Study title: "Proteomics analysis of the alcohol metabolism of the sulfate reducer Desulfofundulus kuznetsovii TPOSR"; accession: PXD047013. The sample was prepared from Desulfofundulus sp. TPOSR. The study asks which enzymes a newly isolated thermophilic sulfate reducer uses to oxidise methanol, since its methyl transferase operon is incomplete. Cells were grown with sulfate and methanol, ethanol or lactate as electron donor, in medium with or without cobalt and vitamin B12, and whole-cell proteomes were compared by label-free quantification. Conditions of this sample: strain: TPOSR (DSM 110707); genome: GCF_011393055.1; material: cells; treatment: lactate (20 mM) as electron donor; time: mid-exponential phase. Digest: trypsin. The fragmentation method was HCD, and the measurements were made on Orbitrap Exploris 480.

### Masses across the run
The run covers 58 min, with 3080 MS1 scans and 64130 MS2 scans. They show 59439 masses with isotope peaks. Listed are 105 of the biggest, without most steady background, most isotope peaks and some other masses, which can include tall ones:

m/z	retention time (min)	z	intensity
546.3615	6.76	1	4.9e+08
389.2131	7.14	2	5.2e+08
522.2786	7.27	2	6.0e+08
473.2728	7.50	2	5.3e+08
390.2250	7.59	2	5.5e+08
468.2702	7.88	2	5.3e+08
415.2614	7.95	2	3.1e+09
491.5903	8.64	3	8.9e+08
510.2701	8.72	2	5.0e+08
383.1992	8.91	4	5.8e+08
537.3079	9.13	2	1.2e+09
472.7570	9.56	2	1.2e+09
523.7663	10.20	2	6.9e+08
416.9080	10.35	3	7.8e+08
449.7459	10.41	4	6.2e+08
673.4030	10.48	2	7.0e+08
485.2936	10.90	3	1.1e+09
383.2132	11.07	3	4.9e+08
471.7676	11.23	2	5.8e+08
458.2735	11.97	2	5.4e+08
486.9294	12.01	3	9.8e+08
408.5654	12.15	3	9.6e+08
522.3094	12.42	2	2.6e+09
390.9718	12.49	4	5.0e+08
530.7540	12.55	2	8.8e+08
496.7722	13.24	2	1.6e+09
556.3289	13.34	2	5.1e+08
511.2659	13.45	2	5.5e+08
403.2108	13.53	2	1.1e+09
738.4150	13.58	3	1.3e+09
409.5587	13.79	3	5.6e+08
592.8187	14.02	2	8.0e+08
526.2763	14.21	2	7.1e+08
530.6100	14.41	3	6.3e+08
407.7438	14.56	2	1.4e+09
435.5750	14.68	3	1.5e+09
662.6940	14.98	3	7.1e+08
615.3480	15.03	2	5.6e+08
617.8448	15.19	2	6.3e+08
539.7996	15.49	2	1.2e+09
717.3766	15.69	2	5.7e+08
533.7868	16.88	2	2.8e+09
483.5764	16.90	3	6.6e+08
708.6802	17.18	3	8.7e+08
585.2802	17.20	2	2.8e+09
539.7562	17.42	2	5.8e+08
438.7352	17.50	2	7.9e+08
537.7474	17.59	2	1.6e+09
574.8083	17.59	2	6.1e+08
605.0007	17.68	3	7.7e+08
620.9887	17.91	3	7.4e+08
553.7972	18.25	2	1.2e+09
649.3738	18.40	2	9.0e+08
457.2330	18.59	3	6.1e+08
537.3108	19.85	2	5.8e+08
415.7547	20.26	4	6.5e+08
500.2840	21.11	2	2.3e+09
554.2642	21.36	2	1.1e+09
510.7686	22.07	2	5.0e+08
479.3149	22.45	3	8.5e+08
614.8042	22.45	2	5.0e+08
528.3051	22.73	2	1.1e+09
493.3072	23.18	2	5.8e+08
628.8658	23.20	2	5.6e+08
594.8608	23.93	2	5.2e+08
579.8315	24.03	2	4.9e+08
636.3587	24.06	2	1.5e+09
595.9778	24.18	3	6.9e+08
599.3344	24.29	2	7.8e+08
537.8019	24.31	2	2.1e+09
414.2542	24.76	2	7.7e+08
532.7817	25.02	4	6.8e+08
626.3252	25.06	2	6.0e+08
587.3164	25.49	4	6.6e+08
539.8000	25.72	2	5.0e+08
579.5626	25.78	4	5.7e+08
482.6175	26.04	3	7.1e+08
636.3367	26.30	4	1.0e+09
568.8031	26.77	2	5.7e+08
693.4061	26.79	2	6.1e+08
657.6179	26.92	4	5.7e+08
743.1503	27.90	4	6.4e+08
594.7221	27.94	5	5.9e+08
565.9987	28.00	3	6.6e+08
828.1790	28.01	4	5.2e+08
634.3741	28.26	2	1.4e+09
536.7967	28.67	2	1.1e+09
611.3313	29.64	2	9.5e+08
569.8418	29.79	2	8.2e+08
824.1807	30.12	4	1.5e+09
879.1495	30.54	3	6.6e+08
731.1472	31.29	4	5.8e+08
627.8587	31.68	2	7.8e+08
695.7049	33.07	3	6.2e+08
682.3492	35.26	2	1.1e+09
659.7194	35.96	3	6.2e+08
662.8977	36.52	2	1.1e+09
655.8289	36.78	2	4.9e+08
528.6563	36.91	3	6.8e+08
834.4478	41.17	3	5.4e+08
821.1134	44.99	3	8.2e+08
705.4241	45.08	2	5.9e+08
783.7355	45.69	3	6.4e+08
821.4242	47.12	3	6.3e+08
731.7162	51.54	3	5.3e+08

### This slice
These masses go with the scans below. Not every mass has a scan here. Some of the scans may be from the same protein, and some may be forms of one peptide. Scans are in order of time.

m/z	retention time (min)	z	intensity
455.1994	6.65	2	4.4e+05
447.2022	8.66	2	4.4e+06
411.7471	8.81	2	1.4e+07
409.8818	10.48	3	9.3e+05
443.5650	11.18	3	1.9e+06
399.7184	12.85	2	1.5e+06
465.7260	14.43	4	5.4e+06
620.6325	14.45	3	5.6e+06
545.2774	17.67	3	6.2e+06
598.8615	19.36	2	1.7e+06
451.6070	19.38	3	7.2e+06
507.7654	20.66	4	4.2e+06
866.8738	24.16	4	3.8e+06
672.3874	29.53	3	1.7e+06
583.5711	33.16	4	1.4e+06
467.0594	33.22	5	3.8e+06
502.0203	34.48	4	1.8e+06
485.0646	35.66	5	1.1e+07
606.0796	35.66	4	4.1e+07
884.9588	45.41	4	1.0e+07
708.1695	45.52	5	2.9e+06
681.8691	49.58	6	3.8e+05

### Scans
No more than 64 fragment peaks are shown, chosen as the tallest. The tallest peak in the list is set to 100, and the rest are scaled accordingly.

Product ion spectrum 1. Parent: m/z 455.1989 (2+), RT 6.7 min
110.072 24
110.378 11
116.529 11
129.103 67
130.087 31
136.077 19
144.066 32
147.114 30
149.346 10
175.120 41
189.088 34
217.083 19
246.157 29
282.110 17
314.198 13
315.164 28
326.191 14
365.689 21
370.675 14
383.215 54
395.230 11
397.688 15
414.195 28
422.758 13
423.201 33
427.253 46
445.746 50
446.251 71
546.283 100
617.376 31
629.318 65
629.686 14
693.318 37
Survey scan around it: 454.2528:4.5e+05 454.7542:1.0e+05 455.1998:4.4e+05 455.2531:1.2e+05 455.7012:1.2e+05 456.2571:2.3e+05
Ion assignments: y4 = 546.283; y5-64 = 629.318; y3 = 383.215; y1 = 175.120; y5 = 693.318; a2 = 189.088; precursor-64^2 = 423.201; y2 = 246.157; H immonium = 110.072; y6-64^2 = 365.689; Y immonium = 136.077; b2 = 217.083; y6^2 = 397.688
Leading candidate: DTM(+15.99)YHAR
Confidence: 99%

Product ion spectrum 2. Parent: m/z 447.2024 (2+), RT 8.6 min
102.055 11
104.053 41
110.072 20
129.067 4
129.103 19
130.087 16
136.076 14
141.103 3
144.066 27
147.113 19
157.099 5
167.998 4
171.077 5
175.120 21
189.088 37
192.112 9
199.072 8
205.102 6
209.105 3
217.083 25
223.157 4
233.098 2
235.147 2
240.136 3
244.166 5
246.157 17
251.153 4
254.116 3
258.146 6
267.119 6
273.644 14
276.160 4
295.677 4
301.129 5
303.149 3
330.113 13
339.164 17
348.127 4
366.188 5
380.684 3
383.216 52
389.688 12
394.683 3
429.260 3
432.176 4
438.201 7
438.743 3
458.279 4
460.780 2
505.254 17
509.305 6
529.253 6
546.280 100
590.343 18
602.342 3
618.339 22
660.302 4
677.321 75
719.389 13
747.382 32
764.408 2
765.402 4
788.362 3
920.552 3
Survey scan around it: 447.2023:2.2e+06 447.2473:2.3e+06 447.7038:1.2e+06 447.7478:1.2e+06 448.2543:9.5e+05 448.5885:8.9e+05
Compared with scan 1, this peptide measures about 15.99 Da lighter. Recurring here: that scan's b2, y1, y2, y3 and y4. Moved by the same mass, divided by the ion's charge: that scan's y5 to 677.321, y6^2 to 389.688.
Ion assignments: y4 = 546.280; y5 = 677.321; y3 = 383.216; M immonium = 104.053; a2 = 189.088; b2 = 217.083; y1 = 175.120; H immonium = 110.072; y5^2 = 339.164; y2 = 246.157; y4^2 = 273.644; Y immonium = 136.076; b3-18 = 330.113; y6^2 = 389.688; b2-18 = 199.072; precursor-18^2 = 438.201; y4-17 = 529.253; internal TM-28 = 205.102; internal YH = 301.129; y3-17 = 366.188; b3 = 348.127; y6-18^2 = 380.684; internal HA = 209.105; internal TM = 233.098
Leading candidate: DTMYHAR
Confidence: 99%

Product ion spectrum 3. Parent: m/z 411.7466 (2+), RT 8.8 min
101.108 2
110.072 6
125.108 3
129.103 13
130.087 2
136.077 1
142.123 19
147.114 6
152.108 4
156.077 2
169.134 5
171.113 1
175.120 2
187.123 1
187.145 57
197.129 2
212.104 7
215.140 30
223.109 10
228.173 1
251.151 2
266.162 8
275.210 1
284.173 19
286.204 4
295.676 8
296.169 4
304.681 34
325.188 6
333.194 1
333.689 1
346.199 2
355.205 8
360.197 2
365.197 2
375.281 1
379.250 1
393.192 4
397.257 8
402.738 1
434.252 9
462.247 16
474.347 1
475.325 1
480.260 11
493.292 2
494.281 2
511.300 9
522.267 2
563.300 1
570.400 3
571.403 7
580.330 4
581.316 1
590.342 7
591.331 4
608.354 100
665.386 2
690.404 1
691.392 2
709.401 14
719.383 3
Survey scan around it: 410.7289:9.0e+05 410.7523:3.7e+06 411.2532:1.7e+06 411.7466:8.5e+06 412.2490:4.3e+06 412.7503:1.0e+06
Ion assignments: y5 = 608.354; a2 = 187.145; y5^2 = 304.681; b2 = 215.140; y2 = 284.173; internal PNIH = 462.247; y6 = 709.401; y1-18 = 129.103; y4 = 511.300; y2-18 = 266.162; y6^2 = 355.205; y3 = 397.257; internal PN = 212.104; H immonium = 110.072; internal PNI = 325.188; y1 = 147.114; y5-17 = 591.331; y5-17^2 = 296.169; internal IH = 251.151; y1-17 = 130.087; y6-18^2 = 346.199; y4-18 = 493.292; y6-18 = 691.392; internal NIH = 365.197; b2-18 = 197.129; K immonium = 101.108; y3-18 = 379.250; precursor-18^2 = 402.738
Leading candidate: ITPNIHK
Confidence: 99%

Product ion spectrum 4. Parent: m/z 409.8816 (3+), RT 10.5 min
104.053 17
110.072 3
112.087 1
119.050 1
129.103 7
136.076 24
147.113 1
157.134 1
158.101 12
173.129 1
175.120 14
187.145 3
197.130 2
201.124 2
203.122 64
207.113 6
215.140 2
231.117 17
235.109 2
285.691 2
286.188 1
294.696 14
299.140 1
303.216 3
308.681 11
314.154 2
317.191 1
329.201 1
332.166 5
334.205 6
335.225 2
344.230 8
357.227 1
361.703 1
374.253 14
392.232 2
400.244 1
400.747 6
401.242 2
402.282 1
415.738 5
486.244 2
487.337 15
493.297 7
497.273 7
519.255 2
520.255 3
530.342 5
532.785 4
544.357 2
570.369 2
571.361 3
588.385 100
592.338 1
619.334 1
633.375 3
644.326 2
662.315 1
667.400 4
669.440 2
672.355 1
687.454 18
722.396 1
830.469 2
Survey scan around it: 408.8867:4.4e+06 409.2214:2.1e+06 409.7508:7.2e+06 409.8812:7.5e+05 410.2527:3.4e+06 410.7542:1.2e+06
Ion assignments: Y immonium = 136.076; y1 = 175.120; y7^2 = 497.273; y5^2 = 334.205; a2 = 207.113; y4 = 530.342; y6^2 = 415.738; y8^2 = 532.785; y5 = 667.400; H immonium = 110.072; y2 = 303.216; y6 = 830.469; b2 = 235.109; y3 = 402.282; R-17 immonium = 112.087; y2-17 = 286.188
Leading candidate: YAYYHQVKR
Confidence: 99%

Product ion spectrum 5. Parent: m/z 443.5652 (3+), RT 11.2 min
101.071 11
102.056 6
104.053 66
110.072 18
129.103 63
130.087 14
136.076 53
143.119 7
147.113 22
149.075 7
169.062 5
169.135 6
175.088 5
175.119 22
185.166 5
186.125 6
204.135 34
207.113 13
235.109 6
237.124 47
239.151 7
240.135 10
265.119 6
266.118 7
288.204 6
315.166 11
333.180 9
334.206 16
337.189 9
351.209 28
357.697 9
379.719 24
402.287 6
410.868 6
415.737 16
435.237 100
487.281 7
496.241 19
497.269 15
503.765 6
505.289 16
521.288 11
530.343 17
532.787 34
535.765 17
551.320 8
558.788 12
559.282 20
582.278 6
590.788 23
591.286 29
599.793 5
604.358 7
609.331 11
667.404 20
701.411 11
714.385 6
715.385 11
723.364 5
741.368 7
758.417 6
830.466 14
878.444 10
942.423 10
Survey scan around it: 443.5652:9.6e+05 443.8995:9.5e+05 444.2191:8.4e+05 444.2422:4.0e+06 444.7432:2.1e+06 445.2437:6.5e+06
Relative to scan 4, the neutral mass is about 101.05 Da heavier. Recurring here: scan 4's y3, y4, y5, y5^2, y6, y6^2, y7^2 and y8^2.
Ion assignments: Y immonium = 136.076; a2 = 237.124; y8^2 = 532.787; y1 = 175.119; y5 = 667.404; H immonium = 110.072; y4 = 530.343; y6^2 = 415.737; y5^2 = 334.206; y7^2 = 497.269; y6 = 830.466; Q immonium = 101.071; y3 = 402.287; b2 = 265.119
Leading candidate: TYAYYHQVKR
Confidence: 99%

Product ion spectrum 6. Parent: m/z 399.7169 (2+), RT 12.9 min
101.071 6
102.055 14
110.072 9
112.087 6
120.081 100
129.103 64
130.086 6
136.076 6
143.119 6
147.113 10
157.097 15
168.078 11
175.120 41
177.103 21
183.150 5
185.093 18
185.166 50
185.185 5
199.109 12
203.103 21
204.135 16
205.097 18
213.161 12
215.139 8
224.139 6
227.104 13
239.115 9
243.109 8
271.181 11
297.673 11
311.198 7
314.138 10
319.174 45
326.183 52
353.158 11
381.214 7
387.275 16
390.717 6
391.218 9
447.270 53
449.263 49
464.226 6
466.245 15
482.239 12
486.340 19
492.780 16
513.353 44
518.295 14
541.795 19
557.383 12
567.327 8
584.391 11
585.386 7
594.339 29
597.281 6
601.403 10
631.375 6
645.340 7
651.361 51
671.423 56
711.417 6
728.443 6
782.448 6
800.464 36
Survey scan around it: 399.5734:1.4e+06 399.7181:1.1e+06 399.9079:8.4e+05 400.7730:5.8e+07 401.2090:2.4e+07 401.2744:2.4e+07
Ion assignments: F immonium = 120.081; y4 = 447.270; y6^2 = 326.183; y6 = 651.361; y3 = 319.174; y1 = 175.120; y5 = 594.339; a2 = 177.103; b2 = 205.097; y5^2 = 297.673; precursor-18^2 = 390.717; R-17 immonium = 112.087; y4^2 = 224.139
Leading candidate: FGFKSGR
Confidence: 98%
Probably co-isolated: AGNAVVLR/2 at m/z 400.25, with b3 = 243.109; y3 = 387.275; y4 = 486.340; y5 = 557.383; y6 = 671.423; y7 = 728.443

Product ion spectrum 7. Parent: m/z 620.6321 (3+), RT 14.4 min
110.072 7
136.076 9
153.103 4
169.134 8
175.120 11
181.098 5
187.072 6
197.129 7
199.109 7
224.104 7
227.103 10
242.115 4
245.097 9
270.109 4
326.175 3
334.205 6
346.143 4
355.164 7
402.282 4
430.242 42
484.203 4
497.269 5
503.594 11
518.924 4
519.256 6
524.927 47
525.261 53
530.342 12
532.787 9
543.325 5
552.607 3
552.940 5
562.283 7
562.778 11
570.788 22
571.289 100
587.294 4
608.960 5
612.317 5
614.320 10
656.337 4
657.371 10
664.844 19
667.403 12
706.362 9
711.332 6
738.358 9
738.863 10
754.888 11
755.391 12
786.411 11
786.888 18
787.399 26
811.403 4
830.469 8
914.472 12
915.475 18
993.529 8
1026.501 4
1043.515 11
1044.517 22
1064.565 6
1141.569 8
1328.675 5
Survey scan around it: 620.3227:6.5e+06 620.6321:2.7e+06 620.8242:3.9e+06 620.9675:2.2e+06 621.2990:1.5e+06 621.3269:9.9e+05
Against scan 5, this peptide measures about 531.20 Da heavier. Shared peaks include that scan's y1, y3, y4, y5, y5^2, y6, y7^2 and y8^2.
Ion assignments: y12^3 13C = 525.261; y12^3 = 524.927; y10^2 = 664.844; y12^2 = 786.888; y4 = 530.342; y12-64^2 13C = 755.391; y5 = 667.403; y1 = 175.120; y12-64^2 = 754.888; y11^2 13C = 738.863; y9^2 = 614.320; Y immonium = 136.076; y8^2 = 532.787; y11-64^2 = 706.362; y11^2 = 738.358; y7 = 993.529; y6 = 830.469; H immonium = 110.072; y5^2 = 334.205; y8 = 1064.565; b2 = 187.072; y7^2 = 497.269; y10 = 1328.675; y3 = 402.282; b3-18 = 270.109; internal TPM(+15.99) = 346.143
Leading candidate: EGTPM(+15.99)TYAYYHQVKR
Confidence: 99%

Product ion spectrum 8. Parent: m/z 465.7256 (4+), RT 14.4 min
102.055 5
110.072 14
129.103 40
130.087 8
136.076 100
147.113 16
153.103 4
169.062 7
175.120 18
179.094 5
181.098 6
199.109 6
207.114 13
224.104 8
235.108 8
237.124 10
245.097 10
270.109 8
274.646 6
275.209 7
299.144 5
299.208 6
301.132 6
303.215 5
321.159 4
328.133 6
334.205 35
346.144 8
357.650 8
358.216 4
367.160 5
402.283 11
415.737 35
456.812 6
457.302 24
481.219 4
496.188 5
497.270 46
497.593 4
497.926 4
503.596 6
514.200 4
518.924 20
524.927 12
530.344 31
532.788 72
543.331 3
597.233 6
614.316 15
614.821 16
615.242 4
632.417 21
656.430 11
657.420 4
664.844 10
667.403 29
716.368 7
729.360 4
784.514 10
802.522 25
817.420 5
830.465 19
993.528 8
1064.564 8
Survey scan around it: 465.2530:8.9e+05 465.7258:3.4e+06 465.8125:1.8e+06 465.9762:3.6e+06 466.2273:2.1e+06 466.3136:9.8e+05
Same neutral mass as scan 7, in a different charge state and at about the same time. Recurring here: that scan's y6, y7, y7^2, y8, y8^2, y9^2, y10^2 and y12^3.
Ion assignments: Y immonium = 136.076; y8^2 = 532.788; y7^2 = 497.270; y5^2 = 334.205; y6^2 = 415.737; y4 = 530.344; y5 = 667.403; y6 = 830.465; y1 = 175.120; y9^2 13C = 614.821; y9^2 = 614.316; H immonium = 110.072; internal YA-28 = 207.114; y12^3 = 524.927; y3 = 402.283; internal PM(+15.99) = 245.097; y10^2 = 664.844; internal TPM(+15.99) = 346.144; y7 = 993.528; y8 = 1064.564; internal YA = 235.108; b3-18 = 270.109; b2-18 = 169.062; internal YH = 301.132; internal TPM(+15.99)-18 = 328.133; internal TP-18 = 181.098; internal TP = 199.109; a1 = 102.055; b4-18 = 367.160; y2 = 303.215; b5-18 = 514.200; y11-18^2 = 729.360; b6-18 = 615.242
Leading candidate: EGTPM(+15.99)TYAYYHQVKR
Confidence: 99%

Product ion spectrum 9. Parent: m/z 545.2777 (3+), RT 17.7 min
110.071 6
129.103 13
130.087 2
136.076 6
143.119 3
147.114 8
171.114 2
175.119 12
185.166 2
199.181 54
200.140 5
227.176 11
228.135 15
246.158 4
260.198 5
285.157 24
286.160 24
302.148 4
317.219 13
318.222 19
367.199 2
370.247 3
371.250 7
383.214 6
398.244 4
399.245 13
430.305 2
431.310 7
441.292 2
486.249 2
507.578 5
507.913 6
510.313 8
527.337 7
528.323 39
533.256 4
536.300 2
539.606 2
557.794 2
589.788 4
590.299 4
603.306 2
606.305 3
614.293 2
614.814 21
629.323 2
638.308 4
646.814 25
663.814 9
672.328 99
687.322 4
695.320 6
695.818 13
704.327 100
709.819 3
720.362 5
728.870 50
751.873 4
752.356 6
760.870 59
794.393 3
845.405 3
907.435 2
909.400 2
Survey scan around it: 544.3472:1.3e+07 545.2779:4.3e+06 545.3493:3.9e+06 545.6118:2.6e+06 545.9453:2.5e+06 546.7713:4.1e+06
Relative to scan 1, the neutral mass is about 724.43 Da heavier. Recurring here: scan 1's y1, y2 and y3.
Ion assignments: y11^2 = 704.327; y11-64^2 = 672.328; y12^2 = 760.870; a2 = 199.181; y12-64^2 = 728.870; y10^2 = 646.814; y10-64^2 = 614.814; internal NL = 228.135; y11-17^2 = 695.818; y1 = 175.119; b2 = 227.176; y11-18^2 = 695.320; H immonium = 110.071; y12-17^2 = 752.356; y3 = 383.214; Y immonium = 136.076; internal NL-28 = 200.140; y9^2 = 589.788; y2 = 246.158; y10-17^2 = 638.308; y8^2 = 533.256; y12-18^2 = 751.873; y9-64^2 = 557.794; precursor-17^3 = 539.606; y7 = 909.400
Leading candidate: LLDNLRDTM(+15.99)YHAR
Confidence: 99%

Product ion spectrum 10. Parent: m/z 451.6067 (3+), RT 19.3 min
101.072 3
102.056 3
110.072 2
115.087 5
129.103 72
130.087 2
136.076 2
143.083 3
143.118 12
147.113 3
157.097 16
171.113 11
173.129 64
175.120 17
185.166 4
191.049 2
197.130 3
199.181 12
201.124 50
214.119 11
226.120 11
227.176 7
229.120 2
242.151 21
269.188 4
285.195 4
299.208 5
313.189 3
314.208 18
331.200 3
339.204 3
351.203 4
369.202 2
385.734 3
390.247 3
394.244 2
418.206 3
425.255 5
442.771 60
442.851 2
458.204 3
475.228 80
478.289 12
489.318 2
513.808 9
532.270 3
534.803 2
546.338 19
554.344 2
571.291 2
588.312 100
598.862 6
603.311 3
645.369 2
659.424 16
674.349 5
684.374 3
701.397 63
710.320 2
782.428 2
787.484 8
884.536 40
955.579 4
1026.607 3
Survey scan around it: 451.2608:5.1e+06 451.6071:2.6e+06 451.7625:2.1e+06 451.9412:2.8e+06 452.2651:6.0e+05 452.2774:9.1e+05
Ion assignments: a2 = 129.103; y8^2 = 442.771; y8 = 884.536; internal GLA = 242.151; y5 = 546.338; y1 = 175.120; y6 = 659.424; b2 = 157.097; y9^2 = 478.289; b3 = 214.119; y10^2 = 513.808; y7 = 787.484; y12^2 = 598.862; y9 = 955.579; y10 = 1026.607; y7-17^2 = 385.734; Q immonium = 101.072; y3 = 390.247; internal GLAA = 313.189; internal PQI = 339.204; y4 = 489.318; y7^2 = 394.244
Leading candidate: GVGLAAPQIGVSKR
Confidence: 99%

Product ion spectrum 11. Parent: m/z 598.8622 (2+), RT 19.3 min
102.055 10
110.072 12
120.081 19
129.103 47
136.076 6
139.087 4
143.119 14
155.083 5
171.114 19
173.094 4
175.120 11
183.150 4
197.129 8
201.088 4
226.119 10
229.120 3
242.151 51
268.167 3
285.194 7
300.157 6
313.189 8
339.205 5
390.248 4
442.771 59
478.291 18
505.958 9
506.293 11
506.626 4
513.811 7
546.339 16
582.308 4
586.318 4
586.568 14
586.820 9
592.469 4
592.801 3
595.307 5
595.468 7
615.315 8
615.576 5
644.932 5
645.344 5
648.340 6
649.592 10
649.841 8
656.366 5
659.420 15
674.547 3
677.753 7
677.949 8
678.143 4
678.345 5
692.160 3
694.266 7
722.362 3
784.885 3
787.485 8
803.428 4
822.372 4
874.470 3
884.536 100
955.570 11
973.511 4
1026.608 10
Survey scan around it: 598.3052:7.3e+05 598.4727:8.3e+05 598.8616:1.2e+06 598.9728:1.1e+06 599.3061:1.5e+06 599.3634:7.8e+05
Against scan 10, the neutral mass is about 156.09 Da lighter. The two peak together, so the shorter may have broken off the longer in the ion source. Shared peaks include that scan's y6, y7, y8, y8^2, y9, y9^2, y10 and y10^2.
Ion assignments: y8 = 884.536; y8^2 = 442.771; b3 = 242.151; b2 = 171.114; y9^2 = 478.291; y5 = 546.339; y6 = 659.420; a2 = 143.119; y9 = 955.570; y1 = 175.120; internal PQ = 226.119; y10 = 1026.608; b4 = 313.189; y7 = 787.485; y10^2 = 513.811; a4 = 285.194; internal PQI = 339.205; y3 = 390.248
Leading candidate: GLAAPQIGVSKR
Confidence: 99%

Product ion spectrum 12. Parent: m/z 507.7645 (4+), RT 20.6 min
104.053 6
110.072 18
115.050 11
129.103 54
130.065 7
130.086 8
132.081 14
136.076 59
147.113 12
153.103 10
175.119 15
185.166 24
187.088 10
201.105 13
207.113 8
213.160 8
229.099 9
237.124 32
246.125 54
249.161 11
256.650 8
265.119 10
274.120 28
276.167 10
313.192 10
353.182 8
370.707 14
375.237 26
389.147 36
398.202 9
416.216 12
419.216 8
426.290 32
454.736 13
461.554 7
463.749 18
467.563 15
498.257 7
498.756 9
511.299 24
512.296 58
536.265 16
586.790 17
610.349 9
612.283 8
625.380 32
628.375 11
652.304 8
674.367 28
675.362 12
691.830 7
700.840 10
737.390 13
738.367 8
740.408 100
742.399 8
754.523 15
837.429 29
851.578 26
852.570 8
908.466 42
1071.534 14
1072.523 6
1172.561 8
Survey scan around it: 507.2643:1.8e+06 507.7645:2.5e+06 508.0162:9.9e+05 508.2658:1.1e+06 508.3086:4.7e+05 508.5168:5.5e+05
Ion assignments: Y immonium = 136.076; y1-18 = 129.103; y7 = 908.466; y6 = 837.429; y5 = 674.367; y4 = 511.299; a2 = 185.166; H immonium = 110.072; y9^2 = 586.790; y8^2 = 536.265; y11^3 = 467.563; y8 = 1071.534; y7^2 = 454.736; y1 = 147.113; internal KEGT = 416.216; b6 = 628.375; y11^2 = 700.840; b6-18 = 610.349; y9 = 1172.561; b2 = 213.160; y1-17 = 130.086; y6^2 = 419.216; y10^2 = 652.304; y11-18^2 = 691.830; M immonium = 104.053
Leading candidate: VLKEGTPMTYAYYHQVK
Confidence: 99%

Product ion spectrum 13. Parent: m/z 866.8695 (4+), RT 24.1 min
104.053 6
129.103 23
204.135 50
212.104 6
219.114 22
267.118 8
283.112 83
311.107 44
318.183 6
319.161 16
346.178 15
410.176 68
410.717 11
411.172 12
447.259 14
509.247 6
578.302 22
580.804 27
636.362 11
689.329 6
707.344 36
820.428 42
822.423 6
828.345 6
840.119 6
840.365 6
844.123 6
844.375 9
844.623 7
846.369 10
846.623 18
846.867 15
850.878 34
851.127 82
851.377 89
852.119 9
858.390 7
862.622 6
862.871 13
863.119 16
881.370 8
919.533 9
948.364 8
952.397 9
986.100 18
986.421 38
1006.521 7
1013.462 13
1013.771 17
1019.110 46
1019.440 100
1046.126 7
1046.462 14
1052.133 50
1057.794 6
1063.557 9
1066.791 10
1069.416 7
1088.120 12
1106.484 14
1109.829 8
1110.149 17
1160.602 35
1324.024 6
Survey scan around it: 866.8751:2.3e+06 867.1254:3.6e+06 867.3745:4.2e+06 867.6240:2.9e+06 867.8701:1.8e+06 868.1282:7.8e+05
Ion assignments: none made
Leading candidate: unknown

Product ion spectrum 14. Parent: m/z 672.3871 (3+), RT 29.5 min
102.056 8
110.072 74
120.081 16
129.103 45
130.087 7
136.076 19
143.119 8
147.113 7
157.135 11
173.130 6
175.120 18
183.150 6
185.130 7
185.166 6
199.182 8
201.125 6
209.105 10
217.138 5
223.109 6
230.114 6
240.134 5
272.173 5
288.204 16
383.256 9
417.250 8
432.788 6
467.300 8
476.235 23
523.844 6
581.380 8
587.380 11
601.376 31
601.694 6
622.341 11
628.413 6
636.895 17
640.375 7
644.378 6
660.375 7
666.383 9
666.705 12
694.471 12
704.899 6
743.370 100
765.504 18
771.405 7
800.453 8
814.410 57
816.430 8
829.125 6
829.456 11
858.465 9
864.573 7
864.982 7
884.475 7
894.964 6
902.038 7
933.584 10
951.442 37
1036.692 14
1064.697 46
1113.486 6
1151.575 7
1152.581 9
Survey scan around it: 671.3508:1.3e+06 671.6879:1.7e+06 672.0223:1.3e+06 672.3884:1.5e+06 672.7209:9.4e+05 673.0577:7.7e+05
Ion assignments: y6 = 743.370; H immonium = 110.072; y7 = 814.410; b10 = 1064.697; b11^2 = 601.376; y8^2 = 476.235; y1 = 175.120; b7 = 765.504; b12^2 = 636.895; y2 = 288.204; a10 = 1036.692; b6 = 694.471; precursor-17^3 = 666.705; internal LA-28 = 157.135; b9-18 = 933.584; internal HA = 209.105; b7^2 = 383.256; precursor-18^3 = 666.383; y10 13C = 1152.581; y15-17^2 = 816.430; y3 = 417.250; E immonium = 102.056; b5 = 581.380; b9-18^2 = 467.300; b8 = 864.573; y16-17^2 = 864.982; y10 = 1151.575; internal LA = 185.130; internal SL = 201.125; b8^2 = 432.788; b10-18^2 = 523.844; internal SL-28 = 173.130
Leading candidate: RLPLTLAVSLHAPNDELR
Confidence: 99%

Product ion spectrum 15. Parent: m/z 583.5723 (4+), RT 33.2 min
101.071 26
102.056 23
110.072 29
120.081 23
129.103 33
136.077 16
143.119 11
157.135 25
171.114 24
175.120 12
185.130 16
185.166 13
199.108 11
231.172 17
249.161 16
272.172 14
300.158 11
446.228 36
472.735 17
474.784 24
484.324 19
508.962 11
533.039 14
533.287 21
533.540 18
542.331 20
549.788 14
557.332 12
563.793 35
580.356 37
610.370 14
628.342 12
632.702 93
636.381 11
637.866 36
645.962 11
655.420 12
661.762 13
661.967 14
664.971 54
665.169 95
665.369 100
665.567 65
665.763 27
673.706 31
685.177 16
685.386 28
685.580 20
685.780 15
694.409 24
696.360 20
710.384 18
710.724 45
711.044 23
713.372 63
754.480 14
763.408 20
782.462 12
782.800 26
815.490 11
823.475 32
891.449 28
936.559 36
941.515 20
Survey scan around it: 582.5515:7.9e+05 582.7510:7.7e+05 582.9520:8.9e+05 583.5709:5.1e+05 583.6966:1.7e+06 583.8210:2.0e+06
Ion assignments: y10^2 = 580.356; y11^2 = 637.866; y17^3 = 673.706; H immonium = 110.072; Q immonium = 101.071; a2 = 157.135; y12^2 = 694.409; F immonium = 120.081; E immonium = 102.056; y16^2 = 941.515; b8^2 = 472.735; b2 = 185.130; y1 = 175.120; y13^3 = 508.962
Leading candidate: ALQHEIDHLDGILFIDRAVR
Confidence: 90%

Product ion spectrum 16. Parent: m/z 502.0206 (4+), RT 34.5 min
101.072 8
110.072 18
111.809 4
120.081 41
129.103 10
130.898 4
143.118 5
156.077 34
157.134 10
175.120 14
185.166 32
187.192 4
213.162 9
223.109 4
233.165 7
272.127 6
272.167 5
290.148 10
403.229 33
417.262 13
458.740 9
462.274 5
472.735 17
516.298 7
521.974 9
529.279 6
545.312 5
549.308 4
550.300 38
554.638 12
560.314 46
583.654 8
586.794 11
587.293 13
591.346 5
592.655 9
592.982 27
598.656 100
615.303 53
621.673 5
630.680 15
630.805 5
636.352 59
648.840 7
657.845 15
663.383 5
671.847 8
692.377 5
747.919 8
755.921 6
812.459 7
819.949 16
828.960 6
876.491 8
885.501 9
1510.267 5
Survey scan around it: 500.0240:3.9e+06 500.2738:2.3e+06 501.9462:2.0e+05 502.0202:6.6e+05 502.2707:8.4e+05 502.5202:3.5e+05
Ion assignments: b11^2 = 615.303; F immonium = 120.081; y4 = 550.300; y3 = 403.229; H immonium = 110.072; b8^2 = 472.735; y1 = 175.120; b10^2 13C = 587.293; b10^2 = 586.794; y2 = 290.148; a2 = 157.134; b12^2 = 671.847; Q immonium = 101.072; y11-17^2 = 648.840; b9^2 = 529.279; y5 = 663.383; b6 = 692.377
Leading candidate: ALQHEIDHLDGILFIDR
Confidence: 99%

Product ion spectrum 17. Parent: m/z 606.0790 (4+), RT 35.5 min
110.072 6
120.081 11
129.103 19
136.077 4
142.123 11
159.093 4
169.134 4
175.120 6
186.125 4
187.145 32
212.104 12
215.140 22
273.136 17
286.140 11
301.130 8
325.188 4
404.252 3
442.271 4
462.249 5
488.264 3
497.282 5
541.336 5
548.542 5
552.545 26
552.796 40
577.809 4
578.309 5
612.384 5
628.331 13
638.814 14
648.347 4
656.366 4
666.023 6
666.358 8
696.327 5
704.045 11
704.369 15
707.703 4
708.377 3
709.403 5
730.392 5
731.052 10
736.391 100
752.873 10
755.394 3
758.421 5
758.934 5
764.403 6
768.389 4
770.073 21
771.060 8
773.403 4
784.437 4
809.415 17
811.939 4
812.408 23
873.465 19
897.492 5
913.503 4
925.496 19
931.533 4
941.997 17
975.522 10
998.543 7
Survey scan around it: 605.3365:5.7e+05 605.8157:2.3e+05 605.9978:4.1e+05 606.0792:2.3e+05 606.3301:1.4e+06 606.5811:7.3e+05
Ion assignments: y18^3 = 736.391; y18^4 13C = 552.796; a2 = 187.145; y18^4 = 552.545; b2 = 215.140; y19^3 = 770.073; y14^2 = 873.465; y15^2 = 941.997; internal YH-28 = 273.136; y13^2 = 809.415; y10^2 = 638.814; y15^3 = 628.331; internal PN = 212.104; y17^3 = 704.045; y12^2 = 752.873; y16^3 13C = 666.358; internal YH = 301.130; y16^2 = 998.543; H immonium = 110.072; y16^3 = 666.023; y1 = 175.120; y11^2 = 696.327; internal PNIH = 462.249; Y immonium = 136.077; internal PNI = 325.188; y19^4 = 577.809
Leading candidate: ITPNIHKLLDNLRDTMYHAR
Confidence: 99%

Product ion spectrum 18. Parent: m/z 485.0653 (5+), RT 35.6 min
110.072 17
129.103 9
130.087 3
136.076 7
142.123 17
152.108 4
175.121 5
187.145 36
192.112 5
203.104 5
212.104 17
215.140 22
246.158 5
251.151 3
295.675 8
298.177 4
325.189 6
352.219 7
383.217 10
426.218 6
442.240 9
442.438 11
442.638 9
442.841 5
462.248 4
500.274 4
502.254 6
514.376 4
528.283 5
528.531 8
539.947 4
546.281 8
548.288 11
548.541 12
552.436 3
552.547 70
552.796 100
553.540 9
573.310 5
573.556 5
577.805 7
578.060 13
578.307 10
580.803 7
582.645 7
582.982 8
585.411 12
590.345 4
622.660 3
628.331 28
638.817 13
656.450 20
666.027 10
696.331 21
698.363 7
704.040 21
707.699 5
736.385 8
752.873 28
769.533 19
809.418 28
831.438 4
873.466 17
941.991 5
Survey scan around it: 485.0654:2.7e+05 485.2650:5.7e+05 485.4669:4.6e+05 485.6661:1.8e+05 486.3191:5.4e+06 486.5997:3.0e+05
Same neutral mass as scan 17, in a different charge state and at about the same time. The peaks in common include scan 17's y12^2, y13^2, y14^2, y15^2, y15^3, y16^3, y17^3 and y18^3.
Ion assignments: a2 = 187.145; y12^2 = 752.873; y15^3 = 628.331; y13^2 = 809.418; b2 = 215.140; y17^3 = 704.040; y11^2 = 696.331; y14^2 = 873.466; internal PN = 212.104; H immonium = 110.072; y10^2 = 638.817; y18^5 13C = 442.438; y3 = 383.217; y16^3 = 666.027; y18^5 = 442.240; y18^5 13C2 = 442.638; y14^3 13C = 582.982; y18^3 = 736.385; y4 = 546.281; Y immonium = 136.076; y14^3 = 582.645; y10^3 = 426.218; y12^3 = 502.254; internal PNI = 325.189; y15^2 = 941.991; y2 = 246.158; y3^2 = 192.112; y1 = 175.121; y18^5 13C3 = 442.841; y13^3 = 539.947; internal PNIH = 462.248; internal PNIHK = 590.345; internal IH = 251.151
Leading candidate: ITPNIHKLLDNLRDTMYHAR
Confidence: 99%

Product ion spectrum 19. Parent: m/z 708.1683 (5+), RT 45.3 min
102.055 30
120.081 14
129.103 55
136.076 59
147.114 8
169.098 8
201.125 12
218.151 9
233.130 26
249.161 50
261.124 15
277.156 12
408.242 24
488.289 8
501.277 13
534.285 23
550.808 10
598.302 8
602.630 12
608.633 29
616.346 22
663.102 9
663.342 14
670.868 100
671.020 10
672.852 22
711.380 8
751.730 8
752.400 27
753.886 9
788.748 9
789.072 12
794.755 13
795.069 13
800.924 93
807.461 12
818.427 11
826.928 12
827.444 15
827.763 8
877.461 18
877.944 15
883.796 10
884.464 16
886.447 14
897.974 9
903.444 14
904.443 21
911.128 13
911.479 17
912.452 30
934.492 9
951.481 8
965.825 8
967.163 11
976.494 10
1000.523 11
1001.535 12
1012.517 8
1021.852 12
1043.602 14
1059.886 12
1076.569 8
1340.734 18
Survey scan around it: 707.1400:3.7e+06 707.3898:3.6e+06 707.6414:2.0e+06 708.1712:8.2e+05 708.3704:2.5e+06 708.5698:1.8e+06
Ion assignments: y12^2 = 670.868; y14^2 = 800.924; Y immonium = 136.076; y1-18 = 129.103; internal YL-28 = 249.161; a1 = 102.055; b16^2 = 912.452; b16^3 = 608.633; y13^2 = 752.400; internal PY-28 = 233.130; y14^3 = 534.285; b8 = 904.443; y16-17^2 = 877.461; y12 = 1340.734; internal PY = 261.124; b8-18 = 886.447; b16-18^2 = 903.444; F immonium = 120.081; y9 = 1043.602; internal YL = 277.156; b14^2 = 826.928; a2 = 201.125; b21^3 = 789.072; y7 = 807.461; y17-17^2 = 934.492; y2 = 218.151; b13-18^2 = 753.886; internal PA = 169.098; y1 = 147.114; b10^2 = 598.302
Leading candidate: EVDKFN(+0.98)GLKYELSQNGLPYPAEHVLAYLEAK
Confidence: 80%
Also possible: another sequence or form (20%)

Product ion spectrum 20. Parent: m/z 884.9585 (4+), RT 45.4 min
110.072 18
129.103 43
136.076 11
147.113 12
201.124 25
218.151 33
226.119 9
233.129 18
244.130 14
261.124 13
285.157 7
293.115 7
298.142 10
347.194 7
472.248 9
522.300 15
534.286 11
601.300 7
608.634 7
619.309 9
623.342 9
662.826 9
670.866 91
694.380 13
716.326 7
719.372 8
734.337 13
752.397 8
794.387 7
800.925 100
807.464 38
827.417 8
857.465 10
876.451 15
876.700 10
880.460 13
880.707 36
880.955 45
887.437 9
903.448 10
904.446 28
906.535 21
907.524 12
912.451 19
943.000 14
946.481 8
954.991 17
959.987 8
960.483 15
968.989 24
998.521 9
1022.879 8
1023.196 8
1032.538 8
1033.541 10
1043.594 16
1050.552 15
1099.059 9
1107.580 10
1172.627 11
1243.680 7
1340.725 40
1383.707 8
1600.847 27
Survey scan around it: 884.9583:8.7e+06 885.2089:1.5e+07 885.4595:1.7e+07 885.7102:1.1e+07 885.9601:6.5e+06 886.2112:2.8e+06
Ion assignments: y14^2 = 800.925; y12^2 = 670.866; precursor-17^4 13C = 880.955; y1-18 = 129.103; y12 = 1340.725; y7 = 807.464; precursor-17^4 = 880.707; y2 = 218.151; b8 = 904.446; y14 = 1600.847; a2 = 201.124; b17^2 = 968.989; y8 = 906.535; b16^2 = 912.451; internal PY-28 = 233.129; H immonium = 110.072; y9 = 1043.594; y19^2 = 1050.552; y9^2 = 522.300; a8 = 876.451; b17-17^2 = 960.483; y17^2 = 943.000; internal DK = 244.130; precursor-18^4 = 880.460; y6 = 694.380; internal PY = 261.124; b6 = 734.337; y1 = 147.113; Y immonium = 136.076; y14^3 = 534.286; y10 = 1172.627; b16-18^2 = 903.448; internal PAE = 298.142; y15^2 = 857.465; b9 13C = 1033.541; y18-17^2 = 998.521; b4 = 472.248; b11^2 = 662.826; b19^2 = 1099.059; b5 = 619.309; y5 = 623.342; b12^2 = 719.372; b17-18^2 = 959.987; b9 = 1032.538; y13^2 = 752.397; b6-18 = 716.326; internal YE = 293.115; b16^3 = 608.634; y11 = 1243.680; b5-18 = 601.300; y3 = 347.194; internal NGL = 285.157
Leading candidate: EVDKFN(+0.98)GLKYELSQNGLPYPAEHVLAYLEAK
Confidence: 99%

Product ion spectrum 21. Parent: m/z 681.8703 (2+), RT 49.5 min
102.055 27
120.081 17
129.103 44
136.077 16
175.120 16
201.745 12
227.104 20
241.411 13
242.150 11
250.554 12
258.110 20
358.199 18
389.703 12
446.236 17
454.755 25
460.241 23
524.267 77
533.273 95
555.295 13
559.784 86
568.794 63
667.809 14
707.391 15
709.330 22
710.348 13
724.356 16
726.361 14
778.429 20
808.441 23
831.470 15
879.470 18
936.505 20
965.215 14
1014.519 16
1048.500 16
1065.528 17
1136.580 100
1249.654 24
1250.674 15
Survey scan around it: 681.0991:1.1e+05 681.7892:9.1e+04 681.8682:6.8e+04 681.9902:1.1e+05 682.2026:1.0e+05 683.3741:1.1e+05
Ion assignments: none made
Leading candidate: not identified

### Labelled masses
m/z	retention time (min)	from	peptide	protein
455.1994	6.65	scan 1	DTM(+15.99)YHAR	def
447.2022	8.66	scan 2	DTMYHAR	def
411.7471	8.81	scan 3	ITPNIHK	def
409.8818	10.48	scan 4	YAYYHQVKR	NADH-FMN oxidoreductase RutF, flavin reductase (DIM6/NTAB) family (A0A1M6G5Z1)
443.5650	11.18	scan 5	TYAYYHQVKR	NADH-FMN oxidoreductase RutF, flavin reductase (DIM6/NTAB) family (A0A1M6G5Z1)
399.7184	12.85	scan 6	FGFKSGR	NADH-FMN oxidoreductase RutF, flavin reductase (DIM6/NTAB) family (A0A1M6G5Z1)
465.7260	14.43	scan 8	EGTPM(+15.99)TYAYYHQVKR	NADH-FMN oxidoreductase RutF, flavin reductase (DIM6/NTAB) family (A0A1M6G5Z1)
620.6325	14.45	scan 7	EGTPM(+15.99)TYAYYHQVKR	NADH-FMN oxidoreductase RutF, flavin reductase (DIM6/NTAB) family (A0A1M6G5Z1)
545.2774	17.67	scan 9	LLDNLRDTM(+15.99)YHAR	def
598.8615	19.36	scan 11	GLAAPQIGVSKR	def
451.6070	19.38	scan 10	GVGLAAPQIGVSKR	def
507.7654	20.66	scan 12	VLKEGTPMTYAYYHQVK	a variant or close relative of NADH-FMN oxidoreductase RutF, flavin reductase (DIM6/NTAB) family (A0A1M6G5Z1)
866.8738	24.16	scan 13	unknown	-
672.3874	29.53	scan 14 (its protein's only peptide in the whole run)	RLPLTLAVSLHAPNDELR	rlmN (rests on one peptide)
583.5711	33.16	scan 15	ALQHEIDHLDGILFIDRAVR	def
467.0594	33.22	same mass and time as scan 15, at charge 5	ALQHEIDHLDGILFIDRAVR	def
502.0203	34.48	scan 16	ALQHEIDHLDGILFIDR	def
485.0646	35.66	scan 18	ITPNIHKLLDNLRDTMYHAR	def
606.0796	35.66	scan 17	ITPNIHKLLDNLRDTMYHAR	def
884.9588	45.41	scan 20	EVDKFN(+0.98)GLKYELSQNGLPYPAEHVLAYLEAK	NADH-FMN oxidoreductase RutF, flavin reductase (DIM6/NTAB) family (A0A1M6G5Z1)
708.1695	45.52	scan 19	EVDKFN(+0.98)GLKYELSQNGLPYPAEHVLAYLEAK (uncertain)	NADH-FMN oxidoreductase RutF, flavin reductase (DIM6/NTAB) family (A0A1M6G5Z1), if the peptide is right
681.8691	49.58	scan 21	unknown	-

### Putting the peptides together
- Scans 1, 2, 3, 9, 10, 11, 15, 16, 17 and 18: 8 peptides of Peptide deformylase (def, A0A1M6BPS5, Desulfofundulus thermosubterraneus). These scans cover residues 24-57 and 127-146 of its 154 residues.
- Scans 4, 5, 6, 7, 8, 12 and 20: 6 peptides of NADH-FMN oxidoreductase RutF, flavin reductase (DIM6/NTAB) family (SAMN02745219_01641, A0A1M6G5Z1, Desulfofundulus thermosubterraneus) or of its close relatives. Scan 19 may belong here too.